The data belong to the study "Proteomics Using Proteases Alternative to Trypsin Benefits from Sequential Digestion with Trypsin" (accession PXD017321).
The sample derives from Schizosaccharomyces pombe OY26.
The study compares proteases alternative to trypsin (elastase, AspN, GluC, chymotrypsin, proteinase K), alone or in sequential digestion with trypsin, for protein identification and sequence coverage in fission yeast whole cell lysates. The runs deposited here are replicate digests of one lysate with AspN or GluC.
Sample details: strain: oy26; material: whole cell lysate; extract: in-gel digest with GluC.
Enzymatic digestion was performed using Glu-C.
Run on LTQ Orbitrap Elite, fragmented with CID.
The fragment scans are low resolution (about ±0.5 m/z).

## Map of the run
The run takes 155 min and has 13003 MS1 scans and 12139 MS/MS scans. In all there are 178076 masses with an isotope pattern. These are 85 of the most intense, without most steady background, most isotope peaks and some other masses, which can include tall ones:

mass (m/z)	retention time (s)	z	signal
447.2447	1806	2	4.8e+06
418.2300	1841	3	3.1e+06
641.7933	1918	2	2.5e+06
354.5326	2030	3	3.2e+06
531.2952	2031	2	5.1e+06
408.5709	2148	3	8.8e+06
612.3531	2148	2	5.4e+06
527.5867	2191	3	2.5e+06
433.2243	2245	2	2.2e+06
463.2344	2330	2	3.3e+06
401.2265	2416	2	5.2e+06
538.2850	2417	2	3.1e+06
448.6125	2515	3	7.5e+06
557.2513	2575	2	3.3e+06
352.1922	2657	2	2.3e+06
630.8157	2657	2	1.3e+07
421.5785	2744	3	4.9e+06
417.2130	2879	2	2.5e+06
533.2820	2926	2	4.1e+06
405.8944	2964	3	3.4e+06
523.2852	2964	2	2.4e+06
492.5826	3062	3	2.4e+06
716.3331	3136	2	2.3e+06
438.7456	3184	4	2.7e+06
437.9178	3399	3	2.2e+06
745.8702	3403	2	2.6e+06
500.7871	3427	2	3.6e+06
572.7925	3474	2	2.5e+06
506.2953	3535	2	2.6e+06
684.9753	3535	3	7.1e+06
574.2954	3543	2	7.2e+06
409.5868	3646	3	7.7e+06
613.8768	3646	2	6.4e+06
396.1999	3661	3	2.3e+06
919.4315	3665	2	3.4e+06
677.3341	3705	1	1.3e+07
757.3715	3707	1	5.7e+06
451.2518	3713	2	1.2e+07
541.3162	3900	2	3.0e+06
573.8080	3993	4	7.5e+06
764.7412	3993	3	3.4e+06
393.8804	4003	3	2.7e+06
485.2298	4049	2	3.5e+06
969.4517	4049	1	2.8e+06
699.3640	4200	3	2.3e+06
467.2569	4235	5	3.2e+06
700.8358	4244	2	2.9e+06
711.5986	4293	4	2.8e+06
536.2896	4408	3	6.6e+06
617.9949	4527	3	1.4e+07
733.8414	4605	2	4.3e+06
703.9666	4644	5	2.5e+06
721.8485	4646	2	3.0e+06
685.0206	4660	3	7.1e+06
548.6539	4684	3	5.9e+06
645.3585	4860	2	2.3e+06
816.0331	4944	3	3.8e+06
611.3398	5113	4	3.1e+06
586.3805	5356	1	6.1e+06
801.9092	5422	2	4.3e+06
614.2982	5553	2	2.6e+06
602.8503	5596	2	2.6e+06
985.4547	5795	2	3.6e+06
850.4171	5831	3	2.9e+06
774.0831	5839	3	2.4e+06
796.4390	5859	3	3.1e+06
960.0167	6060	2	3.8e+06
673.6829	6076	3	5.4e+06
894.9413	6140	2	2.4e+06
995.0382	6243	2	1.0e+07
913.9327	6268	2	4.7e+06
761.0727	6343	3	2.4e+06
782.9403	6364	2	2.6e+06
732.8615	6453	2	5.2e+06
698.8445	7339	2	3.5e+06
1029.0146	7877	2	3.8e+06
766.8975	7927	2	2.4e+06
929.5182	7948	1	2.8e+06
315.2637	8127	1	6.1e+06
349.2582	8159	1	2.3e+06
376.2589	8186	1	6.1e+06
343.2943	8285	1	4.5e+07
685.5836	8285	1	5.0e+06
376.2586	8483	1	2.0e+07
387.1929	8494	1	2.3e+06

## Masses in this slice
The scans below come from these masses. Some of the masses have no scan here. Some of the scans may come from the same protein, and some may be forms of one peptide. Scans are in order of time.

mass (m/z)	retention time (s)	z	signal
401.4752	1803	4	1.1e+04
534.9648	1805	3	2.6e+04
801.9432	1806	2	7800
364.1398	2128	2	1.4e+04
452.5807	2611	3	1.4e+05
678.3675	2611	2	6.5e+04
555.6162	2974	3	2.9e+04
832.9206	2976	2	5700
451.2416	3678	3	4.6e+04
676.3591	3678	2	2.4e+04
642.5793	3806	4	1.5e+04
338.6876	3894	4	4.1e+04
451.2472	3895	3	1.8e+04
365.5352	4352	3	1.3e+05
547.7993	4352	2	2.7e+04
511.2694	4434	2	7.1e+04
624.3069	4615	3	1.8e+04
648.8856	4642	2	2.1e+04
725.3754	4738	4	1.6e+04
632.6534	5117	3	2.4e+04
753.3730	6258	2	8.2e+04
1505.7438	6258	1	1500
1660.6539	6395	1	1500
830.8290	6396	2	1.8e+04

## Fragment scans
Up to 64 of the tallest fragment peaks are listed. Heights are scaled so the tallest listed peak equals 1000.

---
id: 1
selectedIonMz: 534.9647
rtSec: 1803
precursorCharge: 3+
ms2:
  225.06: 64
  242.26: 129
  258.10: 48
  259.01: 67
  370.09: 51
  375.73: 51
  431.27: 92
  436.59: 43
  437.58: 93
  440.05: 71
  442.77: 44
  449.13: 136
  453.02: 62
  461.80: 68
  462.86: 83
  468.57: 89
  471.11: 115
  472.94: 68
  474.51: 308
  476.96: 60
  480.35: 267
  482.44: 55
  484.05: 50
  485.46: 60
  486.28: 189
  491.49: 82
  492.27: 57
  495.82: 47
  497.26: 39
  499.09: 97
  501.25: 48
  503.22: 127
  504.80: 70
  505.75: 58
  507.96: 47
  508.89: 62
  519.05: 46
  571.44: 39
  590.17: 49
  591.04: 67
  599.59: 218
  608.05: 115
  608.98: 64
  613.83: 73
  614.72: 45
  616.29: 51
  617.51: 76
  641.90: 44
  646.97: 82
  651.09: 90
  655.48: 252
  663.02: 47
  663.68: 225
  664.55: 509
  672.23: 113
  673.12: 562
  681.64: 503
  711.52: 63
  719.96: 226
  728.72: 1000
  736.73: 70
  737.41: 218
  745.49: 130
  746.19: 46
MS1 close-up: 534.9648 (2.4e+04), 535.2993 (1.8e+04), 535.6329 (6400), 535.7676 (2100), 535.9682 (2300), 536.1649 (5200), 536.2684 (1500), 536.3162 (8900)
Peak annotations: b2 = 242.26 | b3 = 370.09 | y4-NH3 = 431.27 | b8²⁺ = 471.11 | b13³⁺ = 486.28 | y11²⁺ = 617.51 | b12-H2O²⁺ = 655.48 | b12²⁺ = 664.55 | y12²⁺ = 681.64 | b13²⁺ = 728.72 | y13²⁺ = 745.49
Interpretation: LQQNSKKIKSATQE, probability 0.99
Protein: Peroxisomal biogenesis factor 11 (pex11, Q10333)

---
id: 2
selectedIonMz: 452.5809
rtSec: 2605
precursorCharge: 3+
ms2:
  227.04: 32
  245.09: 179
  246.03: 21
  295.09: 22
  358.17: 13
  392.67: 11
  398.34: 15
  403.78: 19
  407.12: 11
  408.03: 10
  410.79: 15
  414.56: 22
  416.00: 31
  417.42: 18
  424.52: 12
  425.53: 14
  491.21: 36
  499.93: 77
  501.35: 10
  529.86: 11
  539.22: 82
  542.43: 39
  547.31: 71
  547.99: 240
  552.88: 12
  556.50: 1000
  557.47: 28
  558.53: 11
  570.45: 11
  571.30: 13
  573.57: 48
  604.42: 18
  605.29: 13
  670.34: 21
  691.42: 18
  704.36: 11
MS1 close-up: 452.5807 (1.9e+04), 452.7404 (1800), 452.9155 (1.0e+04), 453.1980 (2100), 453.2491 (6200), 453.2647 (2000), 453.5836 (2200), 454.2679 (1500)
Peak annotations: y2-H2O = 227.04 | y2 = 245.09 | b9²⁺ = 499.93 | a5 = 542.43 | b10-H2O²⁺ = 547.31 | b10²⁺ = 556.50
Interpretation: ARTLKNQGELPE, probability 0.90
Protein: Eukaryotic translation initiation factor 1A (tif11, P55877)

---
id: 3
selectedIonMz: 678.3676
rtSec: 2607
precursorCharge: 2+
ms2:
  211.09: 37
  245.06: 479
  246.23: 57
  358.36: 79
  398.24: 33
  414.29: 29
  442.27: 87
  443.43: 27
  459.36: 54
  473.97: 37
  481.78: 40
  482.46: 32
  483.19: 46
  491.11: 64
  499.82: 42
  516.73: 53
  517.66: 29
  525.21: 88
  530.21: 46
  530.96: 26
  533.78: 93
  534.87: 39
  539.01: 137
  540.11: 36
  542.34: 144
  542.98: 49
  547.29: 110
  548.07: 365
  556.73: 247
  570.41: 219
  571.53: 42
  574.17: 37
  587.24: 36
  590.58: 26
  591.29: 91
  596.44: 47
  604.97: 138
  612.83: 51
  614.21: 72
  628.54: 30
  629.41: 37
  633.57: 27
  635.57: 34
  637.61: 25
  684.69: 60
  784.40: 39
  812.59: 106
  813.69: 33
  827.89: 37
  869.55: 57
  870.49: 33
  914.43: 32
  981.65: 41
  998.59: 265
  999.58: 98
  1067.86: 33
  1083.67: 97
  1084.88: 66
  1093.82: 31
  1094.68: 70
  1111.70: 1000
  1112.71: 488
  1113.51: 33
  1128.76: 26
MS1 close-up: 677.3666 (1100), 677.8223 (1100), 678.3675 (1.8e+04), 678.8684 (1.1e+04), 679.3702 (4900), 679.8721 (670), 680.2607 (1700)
Peak annotations: b2-NH3 = 211.09 | y2 = 245.06 | y3 = 358.36 | a4 = 414.29 | b4 = 442.27 | b4+i = 443.43 | a5 = 542.34 | b5 = 570.41 | b5+i = 571.53 | b11²⁺ = 604.97 | b7 = 812.59 | b7+i = 813.69 | b8 = 869.55 | b8+i = 870.49 | y8 = 914.43 | b9-NH3 = 981.65 | b9 = 998.59 | b9+i = 999.58 | a10 = 1083.67 | b10-NH3 = 1094.68 | b10 = 1111.70 | b10+i = 1112.71 | y10 = 1128.76
Interpretation: ARTLKNQGELPE, probability 0.99
Protein: Eukaryotic translation initiation factor 1A (tif11, P55877)

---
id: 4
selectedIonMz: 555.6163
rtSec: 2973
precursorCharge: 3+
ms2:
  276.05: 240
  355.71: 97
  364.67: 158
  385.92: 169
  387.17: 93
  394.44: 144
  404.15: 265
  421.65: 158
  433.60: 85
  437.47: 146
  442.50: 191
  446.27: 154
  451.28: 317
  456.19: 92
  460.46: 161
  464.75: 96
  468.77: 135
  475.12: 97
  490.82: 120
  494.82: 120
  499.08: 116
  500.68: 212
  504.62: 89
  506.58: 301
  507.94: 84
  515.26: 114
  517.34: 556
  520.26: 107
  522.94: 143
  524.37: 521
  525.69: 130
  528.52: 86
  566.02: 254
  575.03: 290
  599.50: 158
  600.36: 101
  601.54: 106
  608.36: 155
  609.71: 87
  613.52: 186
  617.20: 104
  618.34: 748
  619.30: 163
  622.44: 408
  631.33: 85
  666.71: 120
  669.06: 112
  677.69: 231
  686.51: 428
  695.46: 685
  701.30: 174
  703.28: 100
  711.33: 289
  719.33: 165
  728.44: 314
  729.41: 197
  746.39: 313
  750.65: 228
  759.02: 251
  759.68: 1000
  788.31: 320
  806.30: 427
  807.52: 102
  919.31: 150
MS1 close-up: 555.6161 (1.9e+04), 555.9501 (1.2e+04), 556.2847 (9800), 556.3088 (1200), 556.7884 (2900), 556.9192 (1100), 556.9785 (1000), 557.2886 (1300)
Peak annotations: y2 = 276.05 | y3 = 404.15 | b9-H2O²⁺ = 451.28 | b9²⁺ = 460.46 | y4 = 517.34 | y9²⁺ or b10²⁺ = 524.37 | b11²⁺ = 575.03 | y5 = 618.34 | y5+i = 619.30 | b12-H2O²⁺ = 622.44 | b12²⁺ = 631.33 | b13-H2O²⁺ = 686.51 | b13²⁺ = 695.46 | b7 = 719.33 | y6 = 746.39 | b14²⁺ = 759.68 | b8 = 806.30 | b9 = 919.31
Interpretation: ASEKDSTSLQTLQKE, probability 0.99
Protein: Peroxisomal biogenesis factor 11 (pex11, Q10333)

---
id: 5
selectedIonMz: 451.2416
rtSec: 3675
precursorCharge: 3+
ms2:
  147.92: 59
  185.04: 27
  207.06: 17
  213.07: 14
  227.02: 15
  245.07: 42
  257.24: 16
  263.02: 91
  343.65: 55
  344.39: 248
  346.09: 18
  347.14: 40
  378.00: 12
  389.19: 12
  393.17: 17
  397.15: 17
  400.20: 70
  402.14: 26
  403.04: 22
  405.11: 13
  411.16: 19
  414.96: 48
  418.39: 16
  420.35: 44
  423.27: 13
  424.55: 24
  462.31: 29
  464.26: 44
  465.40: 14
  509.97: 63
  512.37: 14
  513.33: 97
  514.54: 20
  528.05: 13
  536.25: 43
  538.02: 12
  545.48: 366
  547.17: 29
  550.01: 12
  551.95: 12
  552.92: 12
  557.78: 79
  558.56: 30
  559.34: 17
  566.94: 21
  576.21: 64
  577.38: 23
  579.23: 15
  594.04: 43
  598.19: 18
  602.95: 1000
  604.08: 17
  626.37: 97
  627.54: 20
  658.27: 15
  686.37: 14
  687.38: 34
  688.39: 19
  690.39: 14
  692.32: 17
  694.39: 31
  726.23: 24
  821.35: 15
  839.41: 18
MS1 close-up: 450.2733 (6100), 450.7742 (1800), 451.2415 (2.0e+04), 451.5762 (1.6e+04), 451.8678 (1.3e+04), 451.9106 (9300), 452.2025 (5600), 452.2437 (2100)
Peak annotations: y1 = 147.92 | y2-H2O = 245.07 | y2 = 263.02 | b4 = 400.20 | y7²⁺ = 420.35 | b9²⁺ = 509.97 | b5 = 513.33 | b10-H2O²⁺ = 536.25 | b10²⁺ = 545.48 | b11²⁺ = 602.95 | b6 = 626.37 | b6+i = 627.54 | y6 = 726.23
Interpretation: KGDVILKYTADE, probability 0.99
Protein: Eukaryotic translation initiation factor 1A (tif11, P55877)

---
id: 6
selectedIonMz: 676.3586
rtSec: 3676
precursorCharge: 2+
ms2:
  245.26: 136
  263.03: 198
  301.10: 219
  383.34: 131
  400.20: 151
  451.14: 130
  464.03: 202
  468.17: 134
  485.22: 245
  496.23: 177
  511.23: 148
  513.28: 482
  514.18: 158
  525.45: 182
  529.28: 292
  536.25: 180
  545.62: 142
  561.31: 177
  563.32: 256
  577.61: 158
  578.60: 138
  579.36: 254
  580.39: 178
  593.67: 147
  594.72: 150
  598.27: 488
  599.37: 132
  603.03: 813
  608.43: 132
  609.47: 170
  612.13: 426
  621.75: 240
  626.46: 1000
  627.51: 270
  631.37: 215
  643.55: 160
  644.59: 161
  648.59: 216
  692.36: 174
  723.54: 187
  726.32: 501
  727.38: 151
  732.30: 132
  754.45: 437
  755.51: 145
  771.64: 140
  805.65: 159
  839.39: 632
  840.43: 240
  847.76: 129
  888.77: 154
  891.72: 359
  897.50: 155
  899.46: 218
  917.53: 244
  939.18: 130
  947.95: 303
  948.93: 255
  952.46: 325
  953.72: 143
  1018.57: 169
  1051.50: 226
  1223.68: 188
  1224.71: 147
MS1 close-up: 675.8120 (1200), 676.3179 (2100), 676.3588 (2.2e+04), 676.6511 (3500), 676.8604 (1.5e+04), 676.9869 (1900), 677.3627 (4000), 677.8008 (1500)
The same neutral mass as scan 5, in a different charge state and at about the same time. Recurring here: that scan's b4, b5, b6, b11²⁺, y2 and y6.
Peak annotations: y2 = 263.03 | b3 = 301.10 | b4 = 400.20 | a5 = 485.22 | b5-NH3 = 496.23 | b5 = 513.28 | b5+i = 514.18 | y5 = 598.27 | y5+i = 599.37 | b11²⁺ = 603.03 | b6-H2O = 608.43 | y11²⁺ = 612.13 | b6 = 626.46 | b6+i = 627.51 | y6 = 726.32 | y6+i = 727.38 | b7 = 754.45 | b7+i = 755.51 | y7 = 839.39 | y7+i = 840.43 | b8-H2O = 899.46 | b8 = 917.53 | y8 = 952.46 | b9 = 1018.57 | y9 = 1051.50 | y11 = 1223.68 | y11+i = 1224.71
Interpretation: KGDVILKYTADE, probability 0.99
Protein: Eukaryotic translation initiation factor 1A (tif11, P55877)

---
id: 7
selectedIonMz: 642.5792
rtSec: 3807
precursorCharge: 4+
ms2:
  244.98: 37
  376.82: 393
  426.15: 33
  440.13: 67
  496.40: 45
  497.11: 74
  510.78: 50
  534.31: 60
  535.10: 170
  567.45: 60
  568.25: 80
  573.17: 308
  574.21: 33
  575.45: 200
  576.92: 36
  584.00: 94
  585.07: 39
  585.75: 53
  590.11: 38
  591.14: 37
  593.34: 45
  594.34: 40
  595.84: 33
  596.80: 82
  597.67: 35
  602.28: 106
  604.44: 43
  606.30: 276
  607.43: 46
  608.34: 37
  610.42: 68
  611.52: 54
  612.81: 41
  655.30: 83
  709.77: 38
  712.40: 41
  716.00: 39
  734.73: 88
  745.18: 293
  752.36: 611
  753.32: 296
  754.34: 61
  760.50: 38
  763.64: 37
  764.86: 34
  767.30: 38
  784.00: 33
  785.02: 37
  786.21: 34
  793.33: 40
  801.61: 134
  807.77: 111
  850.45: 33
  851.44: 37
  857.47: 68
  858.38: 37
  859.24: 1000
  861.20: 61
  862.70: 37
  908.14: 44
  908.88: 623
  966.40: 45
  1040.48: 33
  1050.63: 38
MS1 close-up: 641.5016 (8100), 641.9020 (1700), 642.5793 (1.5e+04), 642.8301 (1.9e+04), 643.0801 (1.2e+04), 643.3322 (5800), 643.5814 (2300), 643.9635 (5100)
Peak annotations: y6²⁺ = 376.82 | y4 = 568.25 | b15³⁺ = 573.17 | b10²⁺ = 575.45 | b6-NH3 or b16³⁺ = 606.30 | y5 = 655.30 | b13²⁺ = 745.18 | y6 = 752.36 | y6+i = 753.32 | b14²⁺ = 801.61 | b21³⁺ = 807.77 | y7 = 851.44 | b15²⁺ = 859.24 | b16²⁺ = 908.88 | y8 = 966.40
Interpretation: ARPSPNRIQEQPNIDVPSTRYE, probability 0.99
Protein: Protein transport protein sec1 (sec1, O94590)

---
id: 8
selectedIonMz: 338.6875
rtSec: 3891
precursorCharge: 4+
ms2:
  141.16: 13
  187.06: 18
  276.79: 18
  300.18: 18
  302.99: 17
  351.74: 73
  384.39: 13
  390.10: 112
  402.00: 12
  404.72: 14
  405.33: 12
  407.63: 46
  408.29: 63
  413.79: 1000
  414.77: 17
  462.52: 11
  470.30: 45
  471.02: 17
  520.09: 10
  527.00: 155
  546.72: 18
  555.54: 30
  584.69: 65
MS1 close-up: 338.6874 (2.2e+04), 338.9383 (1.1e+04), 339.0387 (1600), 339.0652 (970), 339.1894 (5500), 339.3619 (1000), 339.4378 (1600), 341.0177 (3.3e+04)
Peak annotations: y8³⁺ = 351.74 | y9³⁺ = 390.10 | y10³⁺ = 413.79 | y7²⁺ = 470.30 | y8²⁺ = 527.00 | y9²⁺ = 584.69
Interpretation: LADLMKKFEKE, probability 0.99
Protein: Eukaryotic translation initiation factor 2 subunit alpha (tif211, P56286)

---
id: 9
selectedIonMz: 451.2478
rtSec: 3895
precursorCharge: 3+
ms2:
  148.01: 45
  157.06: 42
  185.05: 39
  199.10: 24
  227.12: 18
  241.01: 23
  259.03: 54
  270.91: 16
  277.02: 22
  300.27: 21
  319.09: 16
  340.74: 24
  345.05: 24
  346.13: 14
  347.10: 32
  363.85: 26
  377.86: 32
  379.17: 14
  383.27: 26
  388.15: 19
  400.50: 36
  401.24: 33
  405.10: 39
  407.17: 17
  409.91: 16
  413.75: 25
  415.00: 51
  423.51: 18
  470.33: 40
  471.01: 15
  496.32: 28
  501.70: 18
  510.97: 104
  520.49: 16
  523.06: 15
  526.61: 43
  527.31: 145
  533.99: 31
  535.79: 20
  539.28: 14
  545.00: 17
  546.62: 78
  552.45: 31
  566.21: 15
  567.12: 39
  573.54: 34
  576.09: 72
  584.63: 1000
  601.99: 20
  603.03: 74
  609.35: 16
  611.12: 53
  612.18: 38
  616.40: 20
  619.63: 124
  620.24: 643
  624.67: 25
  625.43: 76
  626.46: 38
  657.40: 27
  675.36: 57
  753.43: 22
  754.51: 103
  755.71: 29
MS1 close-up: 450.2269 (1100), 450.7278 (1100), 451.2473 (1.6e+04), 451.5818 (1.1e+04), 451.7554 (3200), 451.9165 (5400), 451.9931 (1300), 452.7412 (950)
Peak annotations: y1 = 148.01 | a2 = 157.06 | b2 = 185.05 | y5²⁺ = 340.74 | y3 = 405.10 | y7²⁺ = 470.33 | y9²⁺ = 584.63 | y10²⁺ = 620.24
Interpretation: LADLMKKFEKE, probability 0.99
Protein: Eukaryotic translation initiation factor 2 subunit alpha (tif211, P56286)

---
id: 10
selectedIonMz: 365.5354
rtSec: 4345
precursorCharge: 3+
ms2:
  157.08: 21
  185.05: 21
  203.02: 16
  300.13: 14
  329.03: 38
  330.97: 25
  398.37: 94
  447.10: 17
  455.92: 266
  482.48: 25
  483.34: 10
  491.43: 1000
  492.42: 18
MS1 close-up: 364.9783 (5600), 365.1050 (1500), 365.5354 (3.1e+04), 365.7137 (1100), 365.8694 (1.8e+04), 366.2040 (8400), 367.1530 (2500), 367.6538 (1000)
Compared with scan 9, the neutral mass is about 257.14 Da lighter. Shared peaks include that scan's b2. Moved by the same mass, divided by the ion's charge: that scan's y9²⁺ to 455.92 (y7²⁺ here), y10²⁺ to 491.43 (y8²⁺ here).
Peak annotations: a2 = 157.08 | b2 = 185.05 | y6²⁺ = 398.37 | y7²⁺ = 455.92 | y8-H2O²⁺ = 482.48 | y8²⁺ = 491.43
Interpretation: LADLMKKFE, probability 0.90
Protein: Eukaryotic translation initiation factor 2 subunit alpha (tif211, P56286)

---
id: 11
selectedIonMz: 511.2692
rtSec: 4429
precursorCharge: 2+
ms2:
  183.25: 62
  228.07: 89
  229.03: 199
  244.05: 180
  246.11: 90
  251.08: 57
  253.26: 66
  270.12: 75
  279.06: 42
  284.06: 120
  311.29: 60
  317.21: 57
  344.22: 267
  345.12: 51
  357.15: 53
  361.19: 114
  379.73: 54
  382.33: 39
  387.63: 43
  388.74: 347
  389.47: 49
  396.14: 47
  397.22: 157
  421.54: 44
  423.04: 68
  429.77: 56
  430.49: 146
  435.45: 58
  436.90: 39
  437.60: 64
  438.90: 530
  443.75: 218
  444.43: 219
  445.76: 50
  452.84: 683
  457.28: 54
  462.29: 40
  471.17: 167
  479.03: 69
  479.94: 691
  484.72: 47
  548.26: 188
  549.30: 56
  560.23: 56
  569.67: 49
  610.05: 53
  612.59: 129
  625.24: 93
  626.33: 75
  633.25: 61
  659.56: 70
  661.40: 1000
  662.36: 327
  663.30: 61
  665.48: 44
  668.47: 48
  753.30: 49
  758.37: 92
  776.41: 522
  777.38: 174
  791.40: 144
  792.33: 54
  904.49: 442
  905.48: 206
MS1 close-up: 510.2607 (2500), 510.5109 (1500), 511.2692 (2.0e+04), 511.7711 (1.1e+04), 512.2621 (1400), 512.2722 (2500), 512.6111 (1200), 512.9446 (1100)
Peak annotations: y2-H2O = 228.07 | y2-NH3 = 229.03 | y2 = 246.11 | b2-NH3 = 253.26 | b2 = 270.12 | y3-NH3 = 344.22 | a3 = 357.15 | y3 = 361.19 | b6²⁺ = 388.74 | b7²⁺ = 452.84 | y4-NH3 = 457.28 | b4 = 548.26 | b4+i = 549.30 | b5 = 661.40 | b5+i = 662.36 | b6-H2O = 758.37 | b6 = 776.41 | b6+i = 777.38 | b7 = 904.49 | b7+i = 905.48
Interpretation: IRDYLDQV, probability 0.99
Protein: Probable proteasome subunit alpha type-2 (pre8, O94579)

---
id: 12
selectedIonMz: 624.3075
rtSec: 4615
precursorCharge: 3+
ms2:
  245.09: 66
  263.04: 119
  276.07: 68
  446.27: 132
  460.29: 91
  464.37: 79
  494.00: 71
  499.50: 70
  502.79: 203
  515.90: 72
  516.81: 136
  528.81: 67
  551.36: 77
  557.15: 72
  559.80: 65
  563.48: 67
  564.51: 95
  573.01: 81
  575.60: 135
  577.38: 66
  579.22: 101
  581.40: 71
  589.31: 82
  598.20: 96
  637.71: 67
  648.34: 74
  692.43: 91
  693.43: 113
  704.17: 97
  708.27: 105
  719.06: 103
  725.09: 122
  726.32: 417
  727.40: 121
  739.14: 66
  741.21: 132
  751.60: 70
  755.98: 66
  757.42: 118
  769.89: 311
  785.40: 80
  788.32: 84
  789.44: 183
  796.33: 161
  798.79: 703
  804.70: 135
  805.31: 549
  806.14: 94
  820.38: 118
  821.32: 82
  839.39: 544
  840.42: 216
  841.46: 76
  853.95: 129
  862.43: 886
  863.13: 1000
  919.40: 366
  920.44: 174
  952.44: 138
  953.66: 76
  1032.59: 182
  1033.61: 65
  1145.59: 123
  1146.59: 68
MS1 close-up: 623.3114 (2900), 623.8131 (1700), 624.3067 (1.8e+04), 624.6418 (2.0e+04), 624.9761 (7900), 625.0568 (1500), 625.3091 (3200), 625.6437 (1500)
Compared with scan 5, the neutral mass is about 519.20 Da heavier. The peaks in common include that scan's y2 and y6. Moved by the same mass, divided by the ion's charge: scan 5's b4 to 919.40 (b8 here), b5 to 1032.59 (b9 here), b6 to 1145.59 (b10 here), b9²⁺ to 769.89 (b13²⁺ here), b10²⁺ to 805.31 (b14²⁺ here).
Peak annotations: y2-H2O = 245.09 | y2 = 263.04 | b2 = 276.07 | b8²⁺ = 460.29 | b9²⁺ = 516.81 | b10-H2O²⁺ = 564.51 | y15³⁺ or b15³⁺ = 575.60 | y5 = 598.20 | b5 = 648.34 | y6-H2O = 708.27 | b12²⁺ = 719.06 | y6 = 726.32 | y6+i = 727.40 | y13²⁺ = 741.21 | b13²⁺ = 769.89 | y14-H2O²⁺ = 789.44 | y14²⁺ = 798.79 | b14²⁺ = 805.31 | b7 = 820.38 | y7 = 839.39 | y7+i = 840.42 | y15²⁺ or b15²⁺ = 862.43 | b8 = 919.40 | b8+i = 920.44 | y8 = 952.44 | b9 = 1032.59 | b9+i = 1033.61 | b10 = 1145.59 | b10+i = 1146.59
Interpretation: FQDEKGDVILKYTADE, probability 0.99
Protein: Eukaryotic translation initiation factor 1A (tif11, P55877)

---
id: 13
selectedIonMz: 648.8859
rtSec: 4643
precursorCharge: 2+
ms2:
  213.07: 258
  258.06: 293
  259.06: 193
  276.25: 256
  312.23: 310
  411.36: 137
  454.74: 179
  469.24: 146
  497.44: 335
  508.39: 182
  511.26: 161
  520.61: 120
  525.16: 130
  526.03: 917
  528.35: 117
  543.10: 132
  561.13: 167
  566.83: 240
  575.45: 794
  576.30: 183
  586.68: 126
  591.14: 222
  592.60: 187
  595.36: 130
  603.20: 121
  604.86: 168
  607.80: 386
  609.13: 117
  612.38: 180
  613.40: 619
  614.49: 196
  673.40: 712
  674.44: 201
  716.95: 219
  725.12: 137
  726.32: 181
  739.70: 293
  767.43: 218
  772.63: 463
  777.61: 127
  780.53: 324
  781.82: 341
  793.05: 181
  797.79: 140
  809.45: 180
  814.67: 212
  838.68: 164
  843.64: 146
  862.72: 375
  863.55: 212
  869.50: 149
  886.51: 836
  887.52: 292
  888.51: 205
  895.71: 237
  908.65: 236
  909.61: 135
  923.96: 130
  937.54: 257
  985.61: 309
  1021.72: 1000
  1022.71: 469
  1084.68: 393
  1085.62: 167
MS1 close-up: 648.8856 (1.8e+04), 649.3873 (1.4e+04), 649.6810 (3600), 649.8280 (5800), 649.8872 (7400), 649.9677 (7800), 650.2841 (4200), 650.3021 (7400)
Peak annotations: b2 = 213.07 | y2 = 276.25 | b3 = 312.23 | b4 = 411.36 | b5-NH3 = 508.39 | y9²⁺ = 543.10 | b10²⁺ = 575.45 | y10²⁺ = 592.60 | y5 = 673.40 | y5+i = 674.44 | y6 = 772.63 | b7 = 780.53 | y7-NH3 = 869.50 | y7 = 886.51 | y7+i = 887.52 | b8 = 908.65 | b8+i = 909.61 | y8 = 985.61 | b9 = 1021.72 | b9+i = 1022.71 | y9 = 1084.68 | y9+i = 1085.62
Interpretation: LVVVNVRQIQE, probability 0.99
Protein: Eukaryotic translation initiation factor 2 subunit alpha (tif211, P56286)

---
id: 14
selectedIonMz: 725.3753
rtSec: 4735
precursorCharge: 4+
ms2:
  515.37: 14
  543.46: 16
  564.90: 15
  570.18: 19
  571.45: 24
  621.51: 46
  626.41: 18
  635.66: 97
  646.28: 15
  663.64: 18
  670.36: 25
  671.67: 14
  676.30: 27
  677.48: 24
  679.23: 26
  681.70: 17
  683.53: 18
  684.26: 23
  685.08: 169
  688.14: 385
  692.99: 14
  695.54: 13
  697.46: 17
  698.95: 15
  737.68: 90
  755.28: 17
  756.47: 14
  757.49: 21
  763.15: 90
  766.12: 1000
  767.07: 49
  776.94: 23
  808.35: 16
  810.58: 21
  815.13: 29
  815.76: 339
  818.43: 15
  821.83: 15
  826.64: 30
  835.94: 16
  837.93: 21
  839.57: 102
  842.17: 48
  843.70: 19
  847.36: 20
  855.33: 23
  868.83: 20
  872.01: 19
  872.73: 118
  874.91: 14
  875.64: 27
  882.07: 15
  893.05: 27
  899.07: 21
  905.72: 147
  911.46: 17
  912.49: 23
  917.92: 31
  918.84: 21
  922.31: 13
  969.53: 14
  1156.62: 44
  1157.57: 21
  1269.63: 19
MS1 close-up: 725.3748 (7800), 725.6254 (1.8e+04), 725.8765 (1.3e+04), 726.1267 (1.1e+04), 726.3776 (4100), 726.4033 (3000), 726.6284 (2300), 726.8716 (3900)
Peak annotations: b6 = 571.45 | b13²⁺ = 635.66 | b14²⁺ = 685.08 | y12²⁺ = 688.14 | y13²⁺ = 737.68 | b16²⁺ = 763.15 | y14²⁺ = 766.12 | y15²⁺ = 815.76 | y24³⁺ = 839.57 | y26³⁺ = 905.72 | b12 = 1156.62 | b12+i = 1157.57
Interpretation: IAVVSTKPTDSGIVGVPGGHFC(+57.02)RLSQSE, probability 0.90
Protein: Probable proteasome subunit alpha type-2 (pre8, O94579)

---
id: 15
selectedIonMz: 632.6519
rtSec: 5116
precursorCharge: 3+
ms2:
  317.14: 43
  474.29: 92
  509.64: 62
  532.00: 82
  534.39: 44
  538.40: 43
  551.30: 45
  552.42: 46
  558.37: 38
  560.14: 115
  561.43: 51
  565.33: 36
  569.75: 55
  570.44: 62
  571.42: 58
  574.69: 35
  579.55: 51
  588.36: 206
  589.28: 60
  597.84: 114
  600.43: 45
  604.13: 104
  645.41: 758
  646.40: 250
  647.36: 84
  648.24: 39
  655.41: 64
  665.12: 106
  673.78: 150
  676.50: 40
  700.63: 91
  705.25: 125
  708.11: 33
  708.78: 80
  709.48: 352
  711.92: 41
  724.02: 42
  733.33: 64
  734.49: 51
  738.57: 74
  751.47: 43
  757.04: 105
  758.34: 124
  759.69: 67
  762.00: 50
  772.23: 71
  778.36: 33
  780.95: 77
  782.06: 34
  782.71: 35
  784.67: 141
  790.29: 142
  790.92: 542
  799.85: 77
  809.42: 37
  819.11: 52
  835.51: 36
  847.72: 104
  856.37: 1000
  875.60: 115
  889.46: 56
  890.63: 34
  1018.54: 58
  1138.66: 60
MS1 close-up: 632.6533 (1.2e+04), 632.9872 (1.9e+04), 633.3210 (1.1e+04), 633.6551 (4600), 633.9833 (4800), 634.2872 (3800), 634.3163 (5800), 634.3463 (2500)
Peak annotations: b3 = 317.14 | y4 = 474.29 | b5 = 551.30 | y10²⁺ = 560.14 | y5 = 588.36 | y5+i = 589.28 | y6 = 645.41 | y6+i = 646.40 | y12²⁺ = 673.78 | y13²⁺ = 708.78 | b13²⁺ = 711.92 | y7 = 758.34 | b7 = 778.36 | y14²⁺ = 790.29 | y15²⁺ = 856.37 | y8 = 889.46 | y8+i = 890.63 | b10 = 1138.66
Interpretation: GQMYAQVTKMLGNGRIE, probability 0.99
Protein: Eukaryotic translation initiation factor 1A (tif11, P55877)

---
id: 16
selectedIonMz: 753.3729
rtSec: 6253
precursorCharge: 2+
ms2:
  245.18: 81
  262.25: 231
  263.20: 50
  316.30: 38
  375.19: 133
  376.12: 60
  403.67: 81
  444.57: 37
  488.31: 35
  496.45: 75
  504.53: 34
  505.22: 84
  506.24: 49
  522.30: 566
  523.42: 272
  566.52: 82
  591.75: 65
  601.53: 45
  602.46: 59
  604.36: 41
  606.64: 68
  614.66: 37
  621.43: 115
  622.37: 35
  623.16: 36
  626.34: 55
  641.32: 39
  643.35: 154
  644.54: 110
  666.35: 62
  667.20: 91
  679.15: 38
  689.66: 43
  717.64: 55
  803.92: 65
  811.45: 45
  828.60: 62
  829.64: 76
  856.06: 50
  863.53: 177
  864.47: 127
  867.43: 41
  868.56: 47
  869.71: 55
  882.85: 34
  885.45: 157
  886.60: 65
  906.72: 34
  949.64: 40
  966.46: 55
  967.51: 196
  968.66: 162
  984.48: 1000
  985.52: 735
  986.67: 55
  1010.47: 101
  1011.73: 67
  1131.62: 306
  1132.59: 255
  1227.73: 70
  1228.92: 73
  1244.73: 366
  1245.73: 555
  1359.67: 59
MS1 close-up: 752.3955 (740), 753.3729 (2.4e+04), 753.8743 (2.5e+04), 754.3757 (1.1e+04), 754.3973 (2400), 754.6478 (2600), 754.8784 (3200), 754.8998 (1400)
Peak annotations: y2-NH3 = 245.18 | y2 = 262.25 | y3 = 375.19 | y4-NH3 = 505.22 | y4 = 522.30 | y5-NH3 = 604.36 | y5 = 621.43 | y5+i = 622.37 | b6-H2O = 667.20 | b8-H2O = 867.43 | b8-NH3 = 868.56 | b8 = 885.45 | b8+i = 886.60 | b9-H2O = 966.46 | b9-NH3 = 967.51 | b9 = 984.48 | b9+i = 985.52 | b10 = 1131.62 | b11-NH3 = 1227.73 | b11 = 1244.73
Interpretation: LNEEQASLVFLEN, probability 0.90

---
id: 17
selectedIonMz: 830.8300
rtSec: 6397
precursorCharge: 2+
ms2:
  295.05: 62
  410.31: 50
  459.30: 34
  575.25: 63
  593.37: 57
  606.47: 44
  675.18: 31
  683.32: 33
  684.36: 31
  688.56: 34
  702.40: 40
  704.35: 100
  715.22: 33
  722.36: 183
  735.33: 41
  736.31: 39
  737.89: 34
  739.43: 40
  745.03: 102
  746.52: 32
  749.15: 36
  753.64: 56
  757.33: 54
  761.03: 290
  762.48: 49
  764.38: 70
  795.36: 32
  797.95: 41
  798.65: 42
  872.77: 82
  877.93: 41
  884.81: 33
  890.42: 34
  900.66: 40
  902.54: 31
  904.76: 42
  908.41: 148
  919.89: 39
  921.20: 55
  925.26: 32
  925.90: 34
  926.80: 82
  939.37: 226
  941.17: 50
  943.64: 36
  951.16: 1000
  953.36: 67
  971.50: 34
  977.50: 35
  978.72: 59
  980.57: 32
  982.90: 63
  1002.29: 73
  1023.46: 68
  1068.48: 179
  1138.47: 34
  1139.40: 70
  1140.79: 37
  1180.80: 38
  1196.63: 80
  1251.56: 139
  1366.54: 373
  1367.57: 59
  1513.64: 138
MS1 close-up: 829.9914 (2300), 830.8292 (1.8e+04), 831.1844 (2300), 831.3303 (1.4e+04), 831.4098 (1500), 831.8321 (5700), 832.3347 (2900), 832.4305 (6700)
Peak annotations: y2 = 295.05 | y3 = 410.31 | b6-H2O = 575.25 | b6 = 593.37 | b7-H2O = 704.35 | b7 = 722.36 | y6-H2O = 735.33 | b9-H2O = 890.42 | b9 = 908.41 | y8 = 939.37 | b10 = 1023.46 | y9 = 1068.48 | b11 = 1138.47 | y10 = 1139.40 | y11 = 1196.63 | b12 = 1251.56 | b13 = 1366.54 | b13+i = 1367.57 | b14 = 1513.64
Interpretation: TDTFGAEGEDDLDFE, probability 0.99
Protein: Eukaryotic translation initiation factor 1A (tif11, P55877)

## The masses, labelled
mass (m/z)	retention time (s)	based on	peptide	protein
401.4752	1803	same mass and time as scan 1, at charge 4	LQQNSKKIKSATQE	pex11
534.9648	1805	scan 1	LQQNSKKIKSATQE	pex11
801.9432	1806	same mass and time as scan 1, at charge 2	LQQNSKKIKSATQE	pex11
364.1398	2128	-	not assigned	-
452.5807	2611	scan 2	ARTLKNQGELPE	tif11
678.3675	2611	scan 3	ARTLKNQGELPE	tif11
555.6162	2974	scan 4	ASEKDSTSLQTLQKE	pex11
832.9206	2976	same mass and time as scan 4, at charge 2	ASEKDSTSLQTLQKE	pex11
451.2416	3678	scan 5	KGDVILKYTADE	tif11
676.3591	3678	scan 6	KGDVILKYTADE	tif11
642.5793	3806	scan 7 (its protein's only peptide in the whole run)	ARPSPNRIQEQPNIDVPSTRYE	sec1 (rests on one peptide)
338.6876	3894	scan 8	LADLMKKFEKE	tif211
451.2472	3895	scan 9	LADLMKKFEKE	tif211
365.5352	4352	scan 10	LADLMKKFE	tif211
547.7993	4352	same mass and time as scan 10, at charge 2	LADLMKKFE	tif211
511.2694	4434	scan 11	IRDYLDQV	pre8
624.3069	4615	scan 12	FQDEKGDVILKYTADE	tif11
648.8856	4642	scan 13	LVVVNVRQIQE	tif211
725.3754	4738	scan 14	IAVVSTKPTDSGIVGVPGGHFC(+57.02)RLSQSE	pre8
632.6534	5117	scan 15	GQMYAQVTKMLGNGRIE	tif11
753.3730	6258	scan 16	LNEEQASLVFLEN	-
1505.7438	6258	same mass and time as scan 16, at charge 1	LNEEQASLVFLEN	-
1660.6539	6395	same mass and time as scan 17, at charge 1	TDTFGAEGEDDLDFE	tif11
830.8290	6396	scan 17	TDTFGAEGEDDLDFE	tif11

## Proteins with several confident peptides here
- Scans 1 and 4: 2 peptides of Peroxisomal biogenesis factor 11 (pex11, Q10333). These scans cover residues 158-186 of its 238 residues.
- Scans 2, 3, 5, 6, 12, 15 and 17: 5 peptides of Eukaryotic translation initiation factor 1A (tif11, P55877). These scans cover residues 32-48, 84-111 and 118-132 of its 138 residues.
- Scans 8, 9, 10 and 13: 3 peptides of Eukaryotic translation initiation factor 2 subunit alpha (tif211, P56286). These scans cover residues 19-29 and 280-290 of its 306 residues.
- Scans 11 and 14: 2 peptides of Probable proteasome subunit alpha type-2 (pre8, O94579). These scans cover residues 210-245 of its 245 residues.